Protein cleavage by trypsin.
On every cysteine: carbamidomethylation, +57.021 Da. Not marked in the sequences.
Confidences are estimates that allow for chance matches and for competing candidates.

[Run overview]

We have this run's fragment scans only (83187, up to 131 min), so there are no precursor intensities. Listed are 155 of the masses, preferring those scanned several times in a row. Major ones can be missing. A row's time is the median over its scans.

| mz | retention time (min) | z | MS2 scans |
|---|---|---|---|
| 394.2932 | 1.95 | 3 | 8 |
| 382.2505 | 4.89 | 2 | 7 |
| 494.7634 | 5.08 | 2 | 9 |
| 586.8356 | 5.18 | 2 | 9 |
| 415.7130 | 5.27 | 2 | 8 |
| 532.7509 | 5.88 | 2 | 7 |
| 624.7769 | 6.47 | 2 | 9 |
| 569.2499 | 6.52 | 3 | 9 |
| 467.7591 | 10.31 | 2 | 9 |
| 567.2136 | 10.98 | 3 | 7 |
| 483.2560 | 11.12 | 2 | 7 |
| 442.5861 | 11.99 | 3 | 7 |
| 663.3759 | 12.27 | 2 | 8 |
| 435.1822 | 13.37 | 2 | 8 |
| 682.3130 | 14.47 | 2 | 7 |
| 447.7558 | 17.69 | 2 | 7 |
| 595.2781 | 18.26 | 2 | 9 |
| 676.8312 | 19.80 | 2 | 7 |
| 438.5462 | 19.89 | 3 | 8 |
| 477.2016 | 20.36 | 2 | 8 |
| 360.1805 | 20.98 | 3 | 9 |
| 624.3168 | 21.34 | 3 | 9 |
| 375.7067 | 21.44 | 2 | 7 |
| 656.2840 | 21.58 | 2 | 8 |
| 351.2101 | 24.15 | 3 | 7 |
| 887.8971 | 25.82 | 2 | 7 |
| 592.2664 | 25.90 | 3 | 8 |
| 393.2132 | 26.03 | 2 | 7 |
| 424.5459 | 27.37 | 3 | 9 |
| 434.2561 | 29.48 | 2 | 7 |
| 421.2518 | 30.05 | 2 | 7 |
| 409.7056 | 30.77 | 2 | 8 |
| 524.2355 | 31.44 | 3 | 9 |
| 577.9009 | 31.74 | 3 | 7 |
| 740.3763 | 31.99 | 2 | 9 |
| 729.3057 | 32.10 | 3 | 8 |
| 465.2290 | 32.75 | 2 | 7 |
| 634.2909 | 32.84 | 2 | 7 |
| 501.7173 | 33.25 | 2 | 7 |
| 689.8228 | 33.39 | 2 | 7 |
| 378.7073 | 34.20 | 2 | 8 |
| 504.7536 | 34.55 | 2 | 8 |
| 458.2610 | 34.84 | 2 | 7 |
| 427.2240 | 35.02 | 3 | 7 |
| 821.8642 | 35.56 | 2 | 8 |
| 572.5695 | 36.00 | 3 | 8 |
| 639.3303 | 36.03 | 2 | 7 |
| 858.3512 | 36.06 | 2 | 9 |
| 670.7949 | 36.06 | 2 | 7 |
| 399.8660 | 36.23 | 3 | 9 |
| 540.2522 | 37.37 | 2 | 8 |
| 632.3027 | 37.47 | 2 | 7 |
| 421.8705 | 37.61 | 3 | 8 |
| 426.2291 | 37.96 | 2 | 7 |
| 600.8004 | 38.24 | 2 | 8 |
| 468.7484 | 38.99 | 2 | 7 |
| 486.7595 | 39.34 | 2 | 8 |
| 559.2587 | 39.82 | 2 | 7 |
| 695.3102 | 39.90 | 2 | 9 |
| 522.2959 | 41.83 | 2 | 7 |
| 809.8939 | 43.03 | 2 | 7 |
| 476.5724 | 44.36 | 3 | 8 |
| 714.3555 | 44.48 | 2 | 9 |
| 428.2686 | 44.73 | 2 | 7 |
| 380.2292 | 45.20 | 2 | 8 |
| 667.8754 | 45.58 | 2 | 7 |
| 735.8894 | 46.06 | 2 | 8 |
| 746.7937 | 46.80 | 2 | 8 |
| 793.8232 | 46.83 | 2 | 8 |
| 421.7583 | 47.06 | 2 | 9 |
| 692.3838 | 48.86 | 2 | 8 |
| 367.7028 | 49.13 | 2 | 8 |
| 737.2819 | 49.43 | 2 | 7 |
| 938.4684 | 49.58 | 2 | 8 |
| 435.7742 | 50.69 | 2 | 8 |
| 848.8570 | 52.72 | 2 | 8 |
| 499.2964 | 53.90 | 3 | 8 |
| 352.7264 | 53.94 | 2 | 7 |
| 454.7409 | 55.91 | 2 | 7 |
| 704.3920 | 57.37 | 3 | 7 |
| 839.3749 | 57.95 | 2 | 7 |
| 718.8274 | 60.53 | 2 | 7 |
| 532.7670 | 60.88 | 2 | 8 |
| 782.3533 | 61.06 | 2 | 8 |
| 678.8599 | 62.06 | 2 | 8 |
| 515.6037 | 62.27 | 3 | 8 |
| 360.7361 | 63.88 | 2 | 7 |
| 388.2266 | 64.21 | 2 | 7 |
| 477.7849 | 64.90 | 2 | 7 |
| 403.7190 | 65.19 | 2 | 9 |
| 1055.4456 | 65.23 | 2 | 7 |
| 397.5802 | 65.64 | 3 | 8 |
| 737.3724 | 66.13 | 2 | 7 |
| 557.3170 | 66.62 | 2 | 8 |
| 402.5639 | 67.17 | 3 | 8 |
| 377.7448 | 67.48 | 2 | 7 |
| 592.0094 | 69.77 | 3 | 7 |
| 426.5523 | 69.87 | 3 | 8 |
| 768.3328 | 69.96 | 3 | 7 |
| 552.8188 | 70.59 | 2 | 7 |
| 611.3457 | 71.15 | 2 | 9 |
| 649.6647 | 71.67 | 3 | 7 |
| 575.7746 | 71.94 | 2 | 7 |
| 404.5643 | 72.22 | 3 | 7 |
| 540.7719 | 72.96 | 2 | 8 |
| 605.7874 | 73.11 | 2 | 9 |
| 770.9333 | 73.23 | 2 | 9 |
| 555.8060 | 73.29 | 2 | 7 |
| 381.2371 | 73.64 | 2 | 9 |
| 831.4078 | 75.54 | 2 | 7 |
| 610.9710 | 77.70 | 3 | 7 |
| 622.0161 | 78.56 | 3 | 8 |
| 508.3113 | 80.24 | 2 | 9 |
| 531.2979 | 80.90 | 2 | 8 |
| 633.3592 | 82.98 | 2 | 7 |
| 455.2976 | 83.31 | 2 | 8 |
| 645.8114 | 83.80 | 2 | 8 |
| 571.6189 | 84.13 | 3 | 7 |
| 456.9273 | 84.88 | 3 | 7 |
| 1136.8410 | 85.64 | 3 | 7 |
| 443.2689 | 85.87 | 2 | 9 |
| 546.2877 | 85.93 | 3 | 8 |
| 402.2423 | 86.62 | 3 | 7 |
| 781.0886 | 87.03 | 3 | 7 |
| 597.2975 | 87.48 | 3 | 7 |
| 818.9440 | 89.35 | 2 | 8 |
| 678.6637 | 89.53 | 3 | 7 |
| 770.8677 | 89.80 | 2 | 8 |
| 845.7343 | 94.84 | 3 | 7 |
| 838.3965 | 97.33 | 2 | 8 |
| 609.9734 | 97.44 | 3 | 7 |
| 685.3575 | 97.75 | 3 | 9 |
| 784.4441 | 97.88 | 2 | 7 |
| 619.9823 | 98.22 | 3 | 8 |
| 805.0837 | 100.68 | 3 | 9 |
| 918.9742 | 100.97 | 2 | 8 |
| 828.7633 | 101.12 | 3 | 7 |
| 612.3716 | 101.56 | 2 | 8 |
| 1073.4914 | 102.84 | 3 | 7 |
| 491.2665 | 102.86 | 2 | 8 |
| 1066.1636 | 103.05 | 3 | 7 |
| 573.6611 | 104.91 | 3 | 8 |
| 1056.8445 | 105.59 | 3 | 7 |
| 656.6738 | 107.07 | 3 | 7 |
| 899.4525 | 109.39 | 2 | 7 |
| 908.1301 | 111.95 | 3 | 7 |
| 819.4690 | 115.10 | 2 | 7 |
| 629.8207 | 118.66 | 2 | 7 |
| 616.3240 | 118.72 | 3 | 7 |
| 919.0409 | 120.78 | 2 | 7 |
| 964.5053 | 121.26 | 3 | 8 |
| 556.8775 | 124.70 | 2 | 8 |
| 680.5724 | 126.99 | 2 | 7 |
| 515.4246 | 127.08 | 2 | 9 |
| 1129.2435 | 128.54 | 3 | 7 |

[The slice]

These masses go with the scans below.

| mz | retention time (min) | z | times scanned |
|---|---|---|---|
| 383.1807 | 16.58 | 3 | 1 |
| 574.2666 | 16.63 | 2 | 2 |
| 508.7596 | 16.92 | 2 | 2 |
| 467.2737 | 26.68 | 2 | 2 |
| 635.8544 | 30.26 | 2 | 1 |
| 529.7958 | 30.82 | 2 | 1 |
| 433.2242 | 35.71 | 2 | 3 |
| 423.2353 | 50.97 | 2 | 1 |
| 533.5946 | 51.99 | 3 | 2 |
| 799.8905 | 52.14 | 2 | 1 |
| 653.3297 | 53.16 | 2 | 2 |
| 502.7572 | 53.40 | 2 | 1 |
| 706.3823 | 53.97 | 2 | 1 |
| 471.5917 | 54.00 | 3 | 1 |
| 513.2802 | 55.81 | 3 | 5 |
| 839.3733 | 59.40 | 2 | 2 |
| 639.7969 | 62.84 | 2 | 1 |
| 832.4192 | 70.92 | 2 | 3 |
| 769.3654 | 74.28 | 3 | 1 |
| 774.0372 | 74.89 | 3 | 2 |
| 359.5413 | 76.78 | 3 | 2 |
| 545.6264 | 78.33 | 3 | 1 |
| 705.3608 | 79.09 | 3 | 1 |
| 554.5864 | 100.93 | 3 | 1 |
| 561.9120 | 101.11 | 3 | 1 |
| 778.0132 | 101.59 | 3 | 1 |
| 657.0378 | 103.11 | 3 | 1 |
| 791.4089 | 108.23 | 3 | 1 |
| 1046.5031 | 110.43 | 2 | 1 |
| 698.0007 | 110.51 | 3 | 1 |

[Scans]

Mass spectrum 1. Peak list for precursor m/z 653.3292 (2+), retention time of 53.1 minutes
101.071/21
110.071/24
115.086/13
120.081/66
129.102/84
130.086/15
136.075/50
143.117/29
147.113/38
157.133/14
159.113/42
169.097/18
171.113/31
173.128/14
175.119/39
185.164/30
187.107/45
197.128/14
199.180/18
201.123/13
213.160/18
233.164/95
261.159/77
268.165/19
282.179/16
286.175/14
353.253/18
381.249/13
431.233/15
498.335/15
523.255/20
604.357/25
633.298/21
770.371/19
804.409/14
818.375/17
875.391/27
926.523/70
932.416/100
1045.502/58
What each peak is: none made
Possible sequences: unidentified

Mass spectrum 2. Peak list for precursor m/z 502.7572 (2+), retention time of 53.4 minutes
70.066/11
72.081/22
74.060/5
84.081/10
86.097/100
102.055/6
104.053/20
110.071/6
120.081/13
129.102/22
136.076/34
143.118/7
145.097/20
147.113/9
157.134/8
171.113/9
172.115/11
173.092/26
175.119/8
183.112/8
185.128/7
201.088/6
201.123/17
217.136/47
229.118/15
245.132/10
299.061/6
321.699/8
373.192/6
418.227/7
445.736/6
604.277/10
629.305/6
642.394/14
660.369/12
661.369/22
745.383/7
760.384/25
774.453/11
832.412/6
What each peak is: 173.092 = b(2), 72.081 = V immonium, 145.097 = a(2), 70.066 = P immonium, 84.081 = K-NH3 immonium, 745.383 = y(6), 373.192 = y(6)^2, 832.412 = y(7), 74.060 = a(1)
Possible sequences:
1) TASPWTDKV 0.90

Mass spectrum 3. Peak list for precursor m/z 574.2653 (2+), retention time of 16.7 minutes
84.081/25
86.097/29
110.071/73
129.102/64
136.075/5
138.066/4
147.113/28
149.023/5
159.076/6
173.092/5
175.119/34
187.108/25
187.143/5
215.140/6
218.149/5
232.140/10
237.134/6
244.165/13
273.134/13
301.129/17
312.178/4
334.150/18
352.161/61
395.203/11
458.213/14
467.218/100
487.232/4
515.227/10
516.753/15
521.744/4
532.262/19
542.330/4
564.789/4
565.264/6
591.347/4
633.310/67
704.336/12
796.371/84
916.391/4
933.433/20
What each peak is: 467.218 = y(7)^2, 796.371 = y(6), 110.071 = H immonium, 633.310 = y(5), 352.161 = b(3), 175.119 = y(1), 187.108 = a(2), 933.433 = y(7), 532.262 = y(4), 334.150 = b(3)-H2O, 301.129 = int HY, 516.753 = y(8)^2, 458.213 = y(7)-H2O^2, 273.134 = int HY-CO, 395.203 = y(3), 515.227 = b(4), 232.140 = y(2), 237.134 = int VH, 565.264 = parent-H2O^2, 136.075 = Y immonium, 916.391 = b(7), 487.232 = a(4)
Possible sequences:
1) DVHYTHYGR 0.99

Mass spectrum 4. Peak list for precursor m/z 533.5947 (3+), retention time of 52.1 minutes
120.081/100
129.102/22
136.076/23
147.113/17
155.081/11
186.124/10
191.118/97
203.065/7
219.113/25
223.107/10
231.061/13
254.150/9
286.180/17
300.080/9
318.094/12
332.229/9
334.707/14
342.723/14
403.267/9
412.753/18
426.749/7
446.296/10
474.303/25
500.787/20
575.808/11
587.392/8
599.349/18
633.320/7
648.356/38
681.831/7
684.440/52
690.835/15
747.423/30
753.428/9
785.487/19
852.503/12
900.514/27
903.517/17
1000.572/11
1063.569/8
What each peak is: 120.081 = F immonium, 191.118 = a(2), 684.440 = y(7), 900.514 = y(9), 474.303 = y(5), 219.113 = b(2), 136.076 = Y immonium, 129.102 = y(1)-H2O, 785.487 = y(8), 147.113 = y(1), 690.835 = y(13)^2, 342.723 = y(7)^2, 231.061 = int DD, 318.094 = int DDS, 575.808 = y(11)^2, 186.124 = int GK, 300.080 = int DDS-H2O, 332.229 = y(3), 403.267 = y(4), 1063.569 = y(10), 587.392 = y(6), 633.320 = y(12)^2, 203.065 = int DS, 681.831 = y(13)-H2O^2
Possible sequences:
1) AFDDSYDTPIAAGKK 0.99

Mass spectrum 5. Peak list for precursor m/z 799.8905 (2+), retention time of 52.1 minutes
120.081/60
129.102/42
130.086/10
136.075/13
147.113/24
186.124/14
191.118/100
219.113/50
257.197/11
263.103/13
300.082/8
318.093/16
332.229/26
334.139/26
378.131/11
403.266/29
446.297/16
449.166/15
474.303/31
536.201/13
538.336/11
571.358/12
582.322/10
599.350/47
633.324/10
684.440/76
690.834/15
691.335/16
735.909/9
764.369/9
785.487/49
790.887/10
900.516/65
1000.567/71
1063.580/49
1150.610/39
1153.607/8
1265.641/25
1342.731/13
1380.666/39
The same neutral mass as scan 4, in a different charge state and at about the same time. Recurring here: scan 4's y(4), y(5), y(7), y(8), y(9), y(10), y(12)^2 and y(13)^2.
What each peak is: 191.118 = a(2), 684.440 = y(7), 900.516 = y(9), 120.081 = F immonium, 219.113 = b(2), 1063.580 = y(10), 785.487 = y(8), 129.102 = y(1)-H2O, 1380.666 = y(13), 1150.610 = y(11), 474.303 = y(5), 403.266 = y(4), 332.229 = y(3), 334.139 = b(3), 1265.641 = y(12), 147.113 = y(1), 691.335 = y(13)^2 13C, 318.093 = int DDS, 449.166 = b(4), 690.834 = y(13)^2, 186.124 = int GK, 263.103 = int FD, 136.075 = Y immonium, 536.201 = b(5), 378.131 = int FDD, 257.197 = y(2)-H2O, 538.336 = int PIAAGK, 633.324 = y(12)^2, 130.086 = y(1)-NH3, 790.887 = parent-H2O^2, 764.369 = y(14)^2, 300.082 = int DDS-H2O
Possible sequences:
1) AFDDSYDTPIAAGKK 0.99

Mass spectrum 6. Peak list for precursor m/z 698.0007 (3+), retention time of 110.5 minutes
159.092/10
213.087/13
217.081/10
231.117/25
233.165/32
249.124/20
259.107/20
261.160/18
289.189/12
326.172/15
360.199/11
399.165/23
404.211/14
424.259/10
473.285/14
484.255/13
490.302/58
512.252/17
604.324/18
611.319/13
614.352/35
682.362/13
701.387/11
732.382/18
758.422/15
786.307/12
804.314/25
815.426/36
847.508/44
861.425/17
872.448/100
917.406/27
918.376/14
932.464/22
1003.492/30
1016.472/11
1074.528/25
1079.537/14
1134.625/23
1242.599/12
What each peak is: 932.464 = y(8), 604.324 = y(5), 732.382 = y(6), 861.425 = y(7), 473.285 = y(4), 1079.537 = y(9), 213.087 = b(2)-H2O, 1242.599 = y(10), 360.199 = y(3)
Possible sequences:
1) TEATGYGAVYFAEQMLNAR 0.90

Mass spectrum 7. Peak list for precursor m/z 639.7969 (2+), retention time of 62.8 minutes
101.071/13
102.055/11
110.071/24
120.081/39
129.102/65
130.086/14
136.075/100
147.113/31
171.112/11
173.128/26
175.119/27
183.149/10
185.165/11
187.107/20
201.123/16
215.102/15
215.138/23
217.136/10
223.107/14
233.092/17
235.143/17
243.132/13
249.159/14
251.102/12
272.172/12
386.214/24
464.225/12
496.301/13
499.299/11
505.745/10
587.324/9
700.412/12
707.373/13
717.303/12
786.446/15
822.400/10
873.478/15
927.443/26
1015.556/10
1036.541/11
What each peak is: 136.075 = Y immonium, 129.102 = y(1)-H2O, 147.113 = y(1), 927.443 = y(7), 233.092 = b(2)-H2O, 130.086 = y(1)-NH3, 223.107 = a(2), 251.102 = b(2), 717.303 = y(5), 464.225 = y(7)^2, 102.055 = E immonium, 505.745 = y(8)-H2O^2
Possible sequences:
1) YSTPLYDYEK 0.90

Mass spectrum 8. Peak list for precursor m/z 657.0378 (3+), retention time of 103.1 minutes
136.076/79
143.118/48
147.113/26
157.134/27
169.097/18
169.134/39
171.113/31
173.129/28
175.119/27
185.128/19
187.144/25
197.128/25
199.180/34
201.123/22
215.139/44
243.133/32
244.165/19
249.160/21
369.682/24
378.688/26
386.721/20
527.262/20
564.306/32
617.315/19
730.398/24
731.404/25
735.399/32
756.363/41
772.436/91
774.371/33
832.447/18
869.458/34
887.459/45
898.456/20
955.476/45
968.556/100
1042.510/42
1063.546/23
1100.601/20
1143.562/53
What each peak is: 968.556 = y(8), 772.436 = y(6), 887.459 = b(8), 756.363 = b(7)-H2O, 869.458 = b(8)-H2O, 774.371 = b(7), 147.113 = y(1), 378.688 = b(7)-H2O^2, 731.404 = b(13)-H2O^2, 527.262 = int PWDK, 386.721 = y(6)^2
Possible sequences:
1) HFSISTTLIPVPWDKVK with an M+1 precursor 0.90

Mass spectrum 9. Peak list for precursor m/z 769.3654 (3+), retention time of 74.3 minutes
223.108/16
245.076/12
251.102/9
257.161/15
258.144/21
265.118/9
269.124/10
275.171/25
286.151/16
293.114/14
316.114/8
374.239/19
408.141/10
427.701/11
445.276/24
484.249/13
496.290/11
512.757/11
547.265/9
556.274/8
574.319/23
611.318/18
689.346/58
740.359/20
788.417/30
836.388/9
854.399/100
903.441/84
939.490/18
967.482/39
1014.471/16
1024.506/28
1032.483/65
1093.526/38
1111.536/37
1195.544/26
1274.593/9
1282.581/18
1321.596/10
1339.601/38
What each peak is: 854.399 = b(7), 903.441 = y(8), 1032.483 = y(9), 689.346 = y(6), 967.482 = b(8), 1093.526 = b(10)-H2O, 1339.601 = y(12), 1111.536 = b(10), 788.417 = y(7), 1024.506 = b(9), 1195.544 = y(10), 275.171 = y(2), 445.276 = y(4), 574.319 = y(5), 258.144 = y(2)-NH3, 740.359 = b(6), 374.239 = y(3), 939.490 = a(8), 1282.581 = y(11), 611.318 = b(5), 223.108 = int SY-CO, 286.151 = b(2), 1014.471 = y(9)-H2O, 257.161 = y(2)-H2O, 293.114 = int YE, 484.249 = b(8)^2, 245.076 = int DE, 512.757 = b(9)^2, 427.701 = b(7)^2, 496.290 = b(4), 269.124 = b(2)-NH3, 408.141 = int YED, 1321.596 = y(12)-H2O, 547.265 = b(10)-H2O^2, 251.102 = int SY, 1274.593 = b(11), 836.388 = b(7)-H2O, 265.118 = int YE-CO, 316.114 = int DEA, 556.274 = b(10)^2
Possible sequences:
1) ERPIDENLGSYEDVDEAVQK 0.99

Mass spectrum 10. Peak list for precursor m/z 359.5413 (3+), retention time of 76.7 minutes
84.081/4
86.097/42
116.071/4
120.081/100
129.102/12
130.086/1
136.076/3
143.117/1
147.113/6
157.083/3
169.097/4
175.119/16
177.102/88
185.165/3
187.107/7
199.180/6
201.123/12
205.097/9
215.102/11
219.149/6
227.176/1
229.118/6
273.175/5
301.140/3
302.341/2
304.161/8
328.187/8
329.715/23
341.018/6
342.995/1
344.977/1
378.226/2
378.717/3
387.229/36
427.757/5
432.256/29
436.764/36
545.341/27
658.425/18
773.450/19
What each peak is: 120.081 = F immonium, 177.102 = a(2), 86.097 = L/I immonium, 436.764 = y(7)^2, 387.229 = b(7)^2, 432.256 = y(3), 545.341 = y(4), 329.715 = y(5)^2, 773.450 = b(7), 658.425 = y(5), 175.119 = y(1), 201.123 = int DL-CO, 215.102 = int VD, 205.097 = b(2), 328.187 = int VDL, 187.107 = int VD-CO, 199.180 = int LL-CO, 229.118 = int DL, 427.757 = y(7)-H2O^2, 273.175 = y(4)^2, 84.081 = K-NH3 immonium, 378.717 = b(7)-NH3^2, 378.226 = b(7)-H2O^2, 227.176 = int LL
Possible sequences:
1) GFVDLLKER 0.99

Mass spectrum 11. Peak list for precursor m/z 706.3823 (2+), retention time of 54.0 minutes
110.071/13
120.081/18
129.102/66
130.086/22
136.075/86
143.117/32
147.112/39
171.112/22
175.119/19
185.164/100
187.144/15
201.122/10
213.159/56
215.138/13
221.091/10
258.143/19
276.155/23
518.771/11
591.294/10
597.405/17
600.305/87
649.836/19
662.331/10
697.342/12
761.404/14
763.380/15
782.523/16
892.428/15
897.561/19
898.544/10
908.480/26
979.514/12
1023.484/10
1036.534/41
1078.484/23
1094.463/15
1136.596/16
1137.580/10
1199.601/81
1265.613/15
What each peak is: 185.164 = a(2), 600.305 = y(10)^2, 136.075 = Y immonium, 1199.601 = y(10), 129.102 = y(1)-H2O, 213.159 = b(2), 1036.534 = y(9), 147.112 = y(1), 908.480 = y(7), 276.155 = y(2), 130.086 = y(1)-NH3, 649.836 = y(11)^2, 258.143 = y(2)-H2O, 120.081 = F immonium, 1136.596 = b(10), 761.404 = y(6), 979.514 = y(8), 518.771 = y(9)^2, 221.091 = int YG, 591.294 = y(10)-H2O^2
Possible sequences:
1) IVYGAFTRVEEK 0.99

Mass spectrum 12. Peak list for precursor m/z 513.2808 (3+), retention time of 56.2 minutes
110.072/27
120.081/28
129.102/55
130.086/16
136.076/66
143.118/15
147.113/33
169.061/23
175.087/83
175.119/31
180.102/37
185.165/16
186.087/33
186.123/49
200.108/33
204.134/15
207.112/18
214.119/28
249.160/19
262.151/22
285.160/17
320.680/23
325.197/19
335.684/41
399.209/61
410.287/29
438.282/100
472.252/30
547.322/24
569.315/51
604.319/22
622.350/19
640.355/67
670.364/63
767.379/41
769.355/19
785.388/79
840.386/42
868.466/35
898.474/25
What each peak is: 438.282 = b(4), 785.388 = y(7), 640.355 = b(5), 670.364 = y(6), 399.209 = y(3), 569.315 = y(5), 335.684 = y(6)^2, 767.379 = y(7)-H2O, 868.466 = b(7), 200.108 = y(3)^2, 175.119 = y(1), 410.287 = a(4), 110.072 = H immonium, 898.474 = y(8), 320.680 = b(5)^2, 262.151 = y(2), 622.350 = b(5)-H2O, 325.197 = b(3), 285.160 = y(5)^2
Possible sequences:
1) RPAIW[Oxidation]IDTGIHSR 0.90

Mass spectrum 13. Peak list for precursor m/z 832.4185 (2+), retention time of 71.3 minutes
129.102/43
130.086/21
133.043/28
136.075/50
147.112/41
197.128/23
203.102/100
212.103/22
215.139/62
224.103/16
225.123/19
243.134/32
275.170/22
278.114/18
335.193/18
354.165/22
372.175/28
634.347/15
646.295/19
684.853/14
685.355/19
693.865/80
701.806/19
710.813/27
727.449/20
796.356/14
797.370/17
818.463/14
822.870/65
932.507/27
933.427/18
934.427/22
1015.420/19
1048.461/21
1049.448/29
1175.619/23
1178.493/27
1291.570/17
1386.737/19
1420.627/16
What each peak is: 693.865 = y(14)^2, 136.075 = Y immonium, 129.102 = y(1)-H2O, 147.112 = y(1), 932.507 = y(9), 1175.619 = y(12), 130.086 = y(1)-NH3, 685.355 = y(14)-NH3^2, 1386.737 = y(14), 335.193 = y(3), 278.114 = b(2), 634.347 = y(6), 818.463 = y(8), 684.853 = y(14)-H2O^2
Possible sequences:
1) YNPNGSVNAIEGITSK 0.90

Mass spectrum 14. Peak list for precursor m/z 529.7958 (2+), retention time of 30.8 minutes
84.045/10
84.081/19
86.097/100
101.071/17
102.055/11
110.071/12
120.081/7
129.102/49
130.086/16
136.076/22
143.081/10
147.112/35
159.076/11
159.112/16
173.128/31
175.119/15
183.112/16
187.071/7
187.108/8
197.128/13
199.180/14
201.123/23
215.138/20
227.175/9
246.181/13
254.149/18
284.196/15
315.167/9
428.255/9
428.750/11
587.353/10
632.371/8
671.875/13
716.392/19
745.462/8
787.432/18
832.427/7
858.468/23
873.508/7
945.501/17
What each peak is: 86.097 = L/I immonium, 129.102 = y(1)-H2O, 147.112 = y(1), 173.128 = a(2), 858.468 = y(9), 201.123 = b(2), 716.392 = y(7), 84.081 = K-NH3 immonium, 254.149 = b(3)-H2O, 787.432 = y(8), 945.501 = y(10), 101.071 = Q immonium, 183.112 = b(2)-H2O, 130.086 = y(1)-NH3, 246.181 = y(2), 102.055 = E immonium, 159.076 = int SA, 84.045 = E-H2O immonium, 587.353 = y(6), 143.081 = int AA
Possible sequences:
1) LSAAEQAAAVK 0.99

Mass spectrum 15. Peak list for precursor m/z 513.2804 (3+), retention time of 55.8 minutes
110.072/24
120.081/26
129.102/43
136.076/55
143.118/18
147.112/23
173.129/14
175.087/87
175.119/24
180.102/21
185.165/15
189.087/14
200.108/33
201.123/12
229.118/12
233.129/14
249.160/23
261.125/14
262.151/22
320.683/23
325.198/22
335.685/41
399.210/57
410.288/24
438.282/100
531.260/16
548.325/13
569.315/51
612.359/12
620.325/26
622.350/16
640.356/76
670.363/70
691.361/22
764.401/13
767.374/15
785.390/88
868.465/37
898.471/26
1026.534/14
The same precursor as scan 12 and at about the same time. Recurring here: that scan's y(2), y(3), y(3)^2, y(5), y(6), y(6)^2, y(7) and y(8).
What each peak is: 438.282 = b(4), 785.390 = y(7), 640.356 = b(5), 670.363 = y(6), 399.210 = y(3), 569.315 = y(5), 335.685 = y(6)^2, 868.465 = b(7), 200.108 = y(3)^2, 898.471 = y(8), 110.072 = H immonium, 175.119 = y(1), 410.288 = a(4), 320.683 = b(5)^2, 691.361 = y(12)^2, 262.151 = y(2), 325.198 = b(3), 622.350 = b(5)-H2O, 767.374 = y(7)-H2O, 1026.534 = b(9), 229.118 = int ID, 612.359 = a(5), 201.123 = int ID-CO
Possible sequences:
1) RPAIW[Oxidation]IDTGIHSR 0.90

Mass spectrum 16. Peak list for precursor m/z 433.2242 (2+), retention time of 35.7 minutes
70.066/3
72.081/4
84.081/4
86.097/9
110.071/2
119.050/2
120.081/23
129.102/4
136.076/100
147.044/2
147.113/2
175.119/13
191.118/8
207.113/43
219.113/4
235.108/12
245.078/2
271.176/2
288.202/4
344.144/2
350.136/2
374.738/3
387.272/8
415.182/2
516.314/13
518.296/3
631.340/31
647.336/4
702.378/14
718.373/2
What each peak is: 136.076 = Y immonium, 207.113 = a(2), 631.340 = y(5), 702.378 = y(6), 516.314 = y(4), 175.119 = y(1), 235.108 = b(2), 86.097 = L/I immonium, 387.272 = y(3), 72.081 = V immonium, 288.202 = y(2), 350.136 = b(3), 271.176 = y(2)-NH3, 245.078 = int DE, 344.144 = int DEV, 415.182 = int ADEV
Possible sequences:
1) YADEVIR 0.95

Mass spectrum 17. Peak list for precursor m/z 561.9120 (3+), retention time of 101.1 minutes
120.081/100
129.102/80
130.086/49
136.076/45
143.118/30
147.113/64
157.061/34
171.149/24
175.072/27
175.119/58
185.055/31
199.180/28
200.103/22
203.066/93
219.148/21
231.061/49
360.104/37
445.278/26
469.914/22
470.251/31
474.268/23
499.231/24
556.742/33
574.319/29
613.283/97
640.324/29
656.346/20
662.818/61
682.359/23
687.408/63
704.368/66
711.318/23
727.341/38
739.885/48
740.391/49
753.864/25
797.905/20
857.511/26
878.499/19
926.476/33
What each peak is: 613.283 = y(10)^2, 203.066 = a(2), 662.818 = y(11)^2, 175.119 = y(1), 231.061 = b(2), 727.341 = y(12)^2, 360.104 = b(3), 556.742 = y(9)^2, 474.268 = y(4)
Possible sequences:
1) DDEVIDNMQQALDR and a sodium ion in place of a proton (+21.982 Da), position not fixed by the fragments 0.40

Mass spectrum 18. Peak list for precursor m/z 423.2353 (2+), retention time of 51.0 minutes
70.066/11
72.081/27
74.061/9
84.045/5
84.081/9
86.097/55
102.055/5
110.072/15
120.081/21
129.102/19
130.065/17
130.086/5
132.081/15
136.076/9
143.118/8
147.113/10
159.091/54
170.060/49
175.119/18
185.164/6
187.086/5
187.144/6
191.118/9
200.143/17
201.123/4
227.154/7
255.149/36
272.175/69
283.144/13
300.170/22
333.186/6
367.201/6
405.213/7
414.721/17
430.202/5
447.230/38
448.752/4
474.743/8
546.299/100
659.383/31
What each peak is: 546.299 = y(5), 272.175 = a(2), 86.097 = L/I immonium, 159.091 = W immonium, 447.230 = y(4), 659.383 = y(6), 72.081 = V immonium, 300.170 = b(2), 175.119 = y(1), 414.721 = parent-NH3^2, 333.186 = y(3), 430.202 = y(4)-NH3
Possible sequences:
1) WLVNASR 0.99

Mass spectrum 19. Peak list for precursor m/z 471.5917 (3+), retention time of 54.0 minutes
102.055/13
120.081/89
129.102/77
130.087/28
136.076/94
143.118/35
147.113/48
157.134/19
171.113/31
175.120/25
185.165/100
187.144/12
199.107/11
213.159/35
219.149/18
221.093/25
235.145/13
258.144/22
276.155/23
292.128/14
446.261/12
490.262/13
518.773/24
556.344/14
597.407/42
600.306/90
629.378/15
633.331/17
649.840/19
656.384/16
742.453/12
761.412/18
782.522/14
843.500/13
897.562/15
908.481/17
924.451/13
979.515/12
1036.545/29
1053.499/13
What each peak is: 185.165 = a(2), 136.076 = Y immonium, 600.306 = y(10)^2, 120.081 = F immonium, 129.102 = y(1)-H2O, 147.113 = y(1), 213.159 = b(2), 1036.545 = y(9), 130.087 = y(1)-NH3, 221.093 = int YG, 518.773 = y(9)^2, 276.155 = y(2), 258.144 = y(2)-H2O, 649.840 = y(11)^2, 761.412 = y(6), 633.331 = b(11)^2, 292.128 = int YGA, 102.055 = E immonium, 490.262 = y(8)^2, 979.515 = y(8)
Possible sequences:
1) IVYGAFTRVEEK with an M+1 precursor 0.99

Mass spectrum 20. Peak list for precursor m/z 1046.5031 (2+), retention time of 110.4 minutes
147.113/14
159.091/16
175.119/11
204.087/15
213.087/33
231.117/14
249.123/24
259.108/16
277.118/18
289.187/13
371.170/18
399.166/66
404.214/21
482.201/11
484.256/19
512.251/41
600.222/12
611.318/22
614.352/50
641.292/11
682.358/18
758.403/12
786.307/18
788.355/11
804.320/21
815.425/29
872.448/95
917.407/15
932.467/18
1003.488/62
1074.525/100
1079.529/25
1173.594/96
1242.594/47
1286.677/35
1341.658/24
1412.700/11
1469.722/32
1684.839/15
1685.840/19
The same neutral mass as scan 6, in a different charge state and at about the same time. Recurring here: scan 6's y(8), y(9) and y(10).
What each peak is: 1242.594 = y(10), 213.087 = b(2)-H2O, 1469.722 = y(13), 1079.529 = y(9), 1341.658 = y(11), 932.467 = y(8), 175.119 = y(1), 1412.700 = y(12)
Possible sequences:
1) TEATGYGAVYFAEQMLNAR 0.90

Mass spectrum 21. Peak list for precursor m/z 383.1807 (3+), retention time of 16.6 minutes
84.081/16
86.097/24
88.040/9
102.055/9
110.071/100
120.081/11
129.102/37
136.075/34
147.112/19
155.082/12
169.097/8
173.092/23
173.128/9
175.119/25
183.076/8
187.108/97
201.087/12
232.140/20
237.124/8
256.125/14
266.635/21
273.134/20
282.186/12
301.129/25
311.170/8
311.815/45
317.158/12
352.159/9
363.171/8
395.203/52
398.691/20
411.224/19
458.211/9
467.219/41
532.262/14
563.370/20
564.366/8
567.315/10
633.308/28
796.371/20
The same neutral mass as scan 3, in a different charge state and at about the same time. The peaks in common include that scan's b(3), y(1), y(2), y(3), y(4), y(5), y(6) and y(7)^2.
What each peak is: 110.071 = H immonium, 187.108 = a(2), 395.203 = y(3), 311.815 = y(7)^3, 467.219 = y(7)^2, 136.075 = Y immonium, 633.308 = y(5), 301.129 = int HY, 175.119 = y(1), 266.635 = y(4)^2, 796.371 = y(6), 273.134 = int HY-CO, 398.691 = y(6)^2, 232.140 = y(2), 532.262 = y(4), 317.158 = y(5)^2, 88.040 = a(1), 352.159 = b(3), 458.211 = y(7)-H2O^2
Possible sequences:
1) DVHYTHYGR 0.99

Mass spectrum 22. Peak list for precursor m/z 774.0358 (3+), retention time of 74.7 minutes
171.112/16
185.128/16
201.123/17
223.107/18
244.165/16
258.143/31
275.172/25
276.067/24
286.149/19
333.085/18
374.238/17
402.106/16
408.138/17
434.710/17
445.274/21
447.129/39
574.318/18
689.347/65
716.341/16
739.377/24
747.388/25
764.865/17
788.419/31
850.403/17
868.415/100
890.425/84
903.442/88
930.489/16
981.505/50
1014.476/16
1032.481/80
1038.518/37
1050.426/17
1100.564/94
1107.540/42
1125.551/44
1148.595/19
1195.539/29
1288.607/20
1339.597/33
What each peak is: none made
Possible sequences: no peptide assigned

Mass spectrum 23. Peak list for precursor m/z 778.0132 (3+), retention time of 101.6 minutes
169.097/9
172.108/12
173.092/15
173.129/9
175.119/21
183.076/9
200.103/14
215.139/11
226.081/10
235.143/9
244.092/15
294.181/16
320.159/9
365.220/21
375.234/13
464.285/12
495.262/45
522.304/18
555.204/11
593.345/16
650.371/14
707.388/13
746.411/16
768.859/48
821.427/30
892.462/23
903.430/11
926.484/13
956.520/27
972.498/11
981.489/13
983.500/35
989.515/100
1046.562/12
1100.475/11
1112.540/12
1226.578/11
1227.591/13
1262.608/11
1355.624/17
What each peak is: 989.515 = y(9), 495.262 = y(9)^2, 821.427 = y(7), 892.462 = y(8), 175.119 = y(1), 522.304 = y(4), 593.345 = y(5), 173.092 = b(2), 244.092 = int AGD, 707.388 = y(6), 375.234 = y(3), 1262.608 = y(12), 169.097 = int PA, 320.159 = b(3)
Possible sequences:
1) TAFCGPCFGAGDTPANNAFSIR with an M+1 precursor 0.99

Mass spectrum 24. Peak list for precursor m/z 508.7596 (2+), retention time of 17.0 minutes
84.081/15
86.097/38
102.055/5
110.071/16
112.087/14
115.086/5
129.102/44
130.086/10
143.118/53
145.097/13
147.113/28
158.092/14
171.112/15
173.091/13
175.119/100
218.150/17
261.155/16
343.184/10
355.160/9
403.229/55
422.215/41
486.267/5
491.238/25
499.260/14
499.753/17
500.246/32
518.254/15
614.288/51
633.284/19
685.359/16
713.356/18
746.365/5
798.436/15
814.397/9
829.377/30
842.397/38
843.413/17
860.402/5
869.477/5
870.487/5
What each peak is: 175.119 = y(1), 403.229 = y(3), 143.118 = a(2), 614.288 = b(6), 842.397 = b(8), 86.097 = L/I immonium, 500.246 = parent-NH3^2, 829.377 = y(7)-NH3, 633.284 = y(5), 713.356 = b(7), 499.753 = parent-H2O^2, 685.359 = a(7), 518.254 = y(4), 171.112 = b(2), 499.260 = b(5), 112.087 = R-NH3 immonium, 158.092 = y(1)-NH3, 102.055 = E immonium
Possible sequences:
1) GLGRDDVER 0.99

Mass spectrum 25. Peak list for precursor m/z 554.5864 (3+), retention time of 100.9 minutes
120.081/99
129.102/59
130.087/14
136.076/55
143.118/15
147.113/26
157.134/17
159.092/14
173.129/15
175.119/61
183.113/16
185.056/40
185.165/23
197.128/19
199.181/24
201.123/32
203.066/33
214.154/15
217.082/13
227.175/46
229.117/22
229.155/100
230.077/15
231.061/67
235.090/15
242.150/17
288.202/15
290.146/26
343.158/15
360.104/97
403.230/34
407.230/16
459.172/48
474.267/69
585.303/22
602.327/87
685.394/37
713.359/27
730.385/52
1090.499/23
What each peak is: 360.104 = b(3), 602.327 = y(5), 474.267 = y(4), 231.061 = b(2), 175.119 = y(1), 730.385 = y(6), 459.172 = b(4), 403.230 = y(3), 203.066 = a(2), 201.123 = int EV-CO, 713.359 = y(6)-NH3, 290.146 = y(2), 1090.499 = y(9), 229.117 = int EV, 585.303 = y(5)-NH3, 230.077 = int DN
Possible sequences:
1) DDEVIDNMQQALDR 0.99

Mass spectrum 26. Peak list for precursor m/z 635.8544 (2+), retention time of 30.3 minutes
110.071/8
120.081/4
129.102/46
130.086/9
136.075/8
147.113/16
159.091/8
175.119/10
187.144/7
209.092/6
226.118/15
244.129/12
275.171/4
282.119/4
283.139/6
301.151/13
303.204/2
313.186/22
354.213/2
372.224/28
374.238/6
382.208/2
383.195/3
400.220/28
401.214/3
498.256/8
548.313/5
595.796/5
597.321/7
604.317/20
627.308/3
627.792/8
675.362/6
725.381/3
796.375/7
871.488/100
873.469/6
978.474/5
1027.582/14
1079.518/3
What each peak is: 871.488 = y(8), 129.102 = y(1)-H2O, 372.224 = a(4), 400.220 = b(4), 147.113 = y(1), 226.118 = b(2)-H2O, 1027.582 = y(10), 301.151 = b(3), 244.129 = b(2), 130.086 = y(1)-NH3, 498.256 = int PVTEA, 597.321 = int PVTEAV, 675.362 = y(6), 283.139 = b(3)-H2O, 374.238 = y(3), 275.171 = y(2), 383.195 = b(4)-NH3, 382.208 = b(4)-H2O
Possible sequences:
1) DKGVPVTEAVQK 0.99

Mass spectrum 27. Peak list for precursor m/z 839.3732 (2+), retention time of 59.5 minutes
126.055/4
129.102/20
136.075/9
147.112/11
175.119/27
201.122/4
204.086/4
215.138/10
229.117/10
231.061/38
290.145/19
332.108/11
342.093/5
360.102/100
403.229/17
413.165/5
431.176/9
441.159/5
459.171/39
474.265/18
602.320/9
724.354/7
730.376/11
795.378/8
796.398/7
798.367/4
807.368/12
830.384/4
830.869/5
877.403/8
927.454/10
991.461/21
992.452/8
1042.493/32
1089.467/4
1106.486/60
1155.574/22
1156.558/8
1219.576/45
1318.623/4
Against scan 25, the neutral mass is about 15.99 Da heavier. The peaks in common include scan 25's b(3), b(4), y(1), y(2), y(3), y(4), y(5) and y(6). Shifted by that mass: scan 25's y(9) to 1106.486.
What each peak is: 360.102 = b(3), 1106.486 = y(9), 1219.576 = y(10), 459.171 = b(4), 231.061 = b(2), 1042.493 = y(9)-CH4SO, 175.119 = y(1), 1155.574 = y(10)-CH4SO, 991.461 = y(8), 290.145 = y(2), 474.265 = y(4), 403.229 = y(3), 807.368 = parent-CH4SO^2, 332.108 = a(3), 730.376 = y(6), 229.117 = int EV, 431.176 = a(4), 602.320 = y(5), 441.159 = b(4)-H2O, 342.093 = b(3)-H2O, 201.122 = int EV-CO, 1089.467 = y(9)-NH3
Possible sequences:
1) DDEVIDNM[Oxidation]QQALDR 0.99

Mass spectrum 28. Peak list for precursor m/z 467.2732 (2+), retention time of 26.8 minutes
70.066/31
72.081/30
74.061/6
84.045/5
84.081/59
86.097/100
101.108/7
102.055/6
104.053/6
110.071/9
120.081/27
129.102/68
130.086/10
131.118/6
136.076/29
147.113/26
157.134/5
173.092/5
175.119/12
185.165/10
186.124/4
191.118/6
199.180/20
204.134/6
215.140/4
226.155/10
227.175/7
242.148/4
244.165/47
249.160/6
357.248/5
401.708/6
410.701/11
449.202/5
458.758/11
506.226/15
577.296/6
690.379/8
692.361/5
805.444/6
What each peak is: 86.097 = L/I immonium, 129.102 = y(1)-H2O, 84.081 = K-NH3 immonium, 244.165 = y(2), 70.066 = P immonium, 72.081 = V immonium, 136.076 = Y immonium, 147.113 = y(1), 458.758 = parent-NH3^2, 226.155 = y(2)-H2O, 130.086 = y(1)-NH3, 690.379 = b(6), 101.108 = a(1), 577.296 = b(5), 805.444 = y(7), 102.055 = E immonium, 449.202 = int GEYV, 84.045 = E-H2O immonium, 357.248 = y(3), 186.124 = b(2)
Possible sequences:
1) KGEYVLPK 0.98

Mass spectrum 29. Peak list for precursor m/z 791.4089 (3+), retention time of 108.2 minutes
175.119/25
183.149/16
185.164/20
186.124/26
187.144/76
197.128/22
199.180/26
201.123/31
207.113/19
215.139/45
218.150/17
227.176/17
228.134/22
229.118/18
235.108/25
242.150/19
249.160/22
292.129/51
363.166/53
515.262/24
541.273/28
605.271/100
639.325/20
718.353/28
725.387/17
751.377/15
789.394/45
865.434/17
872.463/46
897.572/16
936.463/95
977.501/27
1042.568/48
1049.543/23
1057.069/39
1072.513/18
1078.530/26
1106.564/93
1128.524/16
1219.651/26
What each peak is: 187.144 = a(2), 872.463 = y(8)-H2O, 215.139 = b(2), 201.123 = y(2)-NH3, 1078.530 = y(19)^2, 197.128 = b(2)-H2O, 218.150 = y(2)
Possible sequences:
1) TLAENLDIGFYDKELIDMAAK with an M+2 precursor 0.40

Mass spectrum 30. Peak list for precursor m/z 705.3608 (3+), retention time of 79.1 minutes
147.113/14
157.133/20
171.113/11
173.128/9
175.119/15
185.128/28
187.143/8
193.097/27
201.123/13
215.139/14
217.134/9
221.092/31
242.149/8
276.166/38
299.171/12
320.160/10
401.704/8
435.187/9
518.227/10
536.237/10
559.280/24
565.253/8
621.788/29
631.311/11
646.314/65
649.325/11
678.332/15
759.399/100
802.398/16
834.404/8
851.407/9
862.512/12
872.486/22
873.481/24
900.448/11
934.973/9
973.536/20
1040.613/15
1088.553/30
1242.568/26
What each peak is: 621.788 = y(11)^2, 185.128 = b(2), 1242.568 = y(11), 157.133 = a(2), 802.398 = y(7), 678.332 = y(12)^2, 175.119 = y(1), 900.448 = y(16)^2, 401.704 = y(7)^2
Possible sequences:
1) LAEPFTVLPNDNPASDEKR with an M+1 precursor 0.90

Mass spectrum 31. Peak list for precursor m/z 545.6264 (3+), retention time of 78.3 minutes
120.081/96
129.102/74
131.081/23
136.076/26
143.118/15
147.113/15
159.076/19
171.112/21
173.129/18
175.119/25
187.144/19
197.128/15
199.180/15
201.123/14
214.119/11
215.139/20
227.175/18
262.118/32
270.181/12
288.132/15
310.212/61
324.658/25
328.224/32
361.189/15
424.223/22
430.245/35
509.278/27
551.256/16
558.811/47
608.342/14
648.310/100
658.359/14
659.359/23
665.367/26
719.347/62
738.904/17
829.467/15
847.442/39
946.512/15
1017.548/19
What each peak is: 648.310 = y(6), 120.081 = F immonium, 719.347 = y(7), 558.811 = y(11)^2, 847.442 = y(8), 262.118 = int FN, 509.278 = y(10)^2, 665.367 = y(13)^2, 175.119 = y(1), 324.658 = y(6)^2, 131.081 = a(2), 424.223 = y(8)^2, 171.112 = int VA, 1017.548 = y(10), 159.076 = b(2), 738.904 = y(14)^2, 551.256 = y(5), 143.118 = int VA-CO, 288.132 = b(3)-H2O, 946.512 = y(9), 361.189 = int FNV, 608.342 = y(12)^2, 270.181 = int VVA, 214.119 = int NV
Possible sequences:
1) GTFNVVAVKAPGFGDR 0.99

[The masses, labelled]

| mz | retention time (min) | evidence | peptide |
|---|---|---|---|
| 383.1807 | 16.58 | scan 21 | DVHYTHYGR |
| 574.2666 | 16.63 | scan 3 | DVHYTHYGR |
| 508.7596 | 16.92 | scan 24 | GLGRDDVER |
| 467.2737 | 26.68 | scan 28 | KGEYVLPK |
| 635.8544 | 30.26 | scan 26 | DKGVPVTEAVQK |
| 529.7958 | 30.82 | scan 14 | LSAAEQAAAVK |
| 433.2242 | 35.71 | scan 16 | YADEVIR |
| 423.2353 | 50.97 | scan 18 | WLVNASR |
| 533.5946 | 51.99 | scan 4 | AFDDSYDTPIAAGKK |
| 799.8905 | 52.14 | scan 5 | AFDDSYDTPIAAGKK |
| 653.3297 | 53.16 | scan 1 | unlabelled |
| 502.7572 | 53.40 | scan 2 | TASPWTDKV |
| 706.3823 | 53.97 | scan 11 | IVYGAFTRVEEK |
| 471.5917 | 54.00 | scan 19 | IVYGAFTRVEEK with an M+1 precursor |
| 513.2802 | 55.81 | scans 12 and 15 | RPAIW[Oxidation]IDTGIHSR |
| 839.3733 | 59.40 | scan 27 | DDEVIDNM[Oxidation]QQALDR |
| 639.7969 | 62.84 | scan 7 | YSTPLYDYEK |
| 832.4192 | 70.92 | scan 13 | YNPNGSVNAIEGITSK |
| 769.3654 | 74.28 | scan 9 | ERPIDENLGSYEDVDEAVQK |
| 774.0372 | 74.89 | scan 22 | unlabelled |
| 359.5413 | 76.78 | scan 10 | GFVDLLKER |
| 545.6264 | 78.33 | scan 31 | GTFNVVAVKAPGFGDR |
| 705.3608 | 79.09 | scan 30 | LAEPFTVLPNDNPASDEKR with an M+1 precursor |
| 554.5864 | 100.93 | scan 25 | DDEVIDNMQQALDR |
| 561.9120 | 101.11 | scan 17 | DDEVIDNMQQALDR with a sodium ion in place of a proton (+21.982 Da) (unlocalised) (only a guess) |
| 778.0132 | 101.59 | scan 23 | TAFCGPCFGAGDTPANNAFSIR with an M+1 precursor |
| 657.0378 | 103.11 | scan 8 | HFSISTTLIPVPWDKVK with an M+1 precursor |
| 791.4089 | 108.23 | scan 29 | TLAENLDIGFYDKELIDMAAK with an M+2 precursor (only a guess) |
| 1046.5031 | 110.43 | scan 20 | TEATGYGAVYFAEQMLNAR |
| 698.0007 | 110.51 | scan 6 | TEATGYGAVYFAEQMLNAR |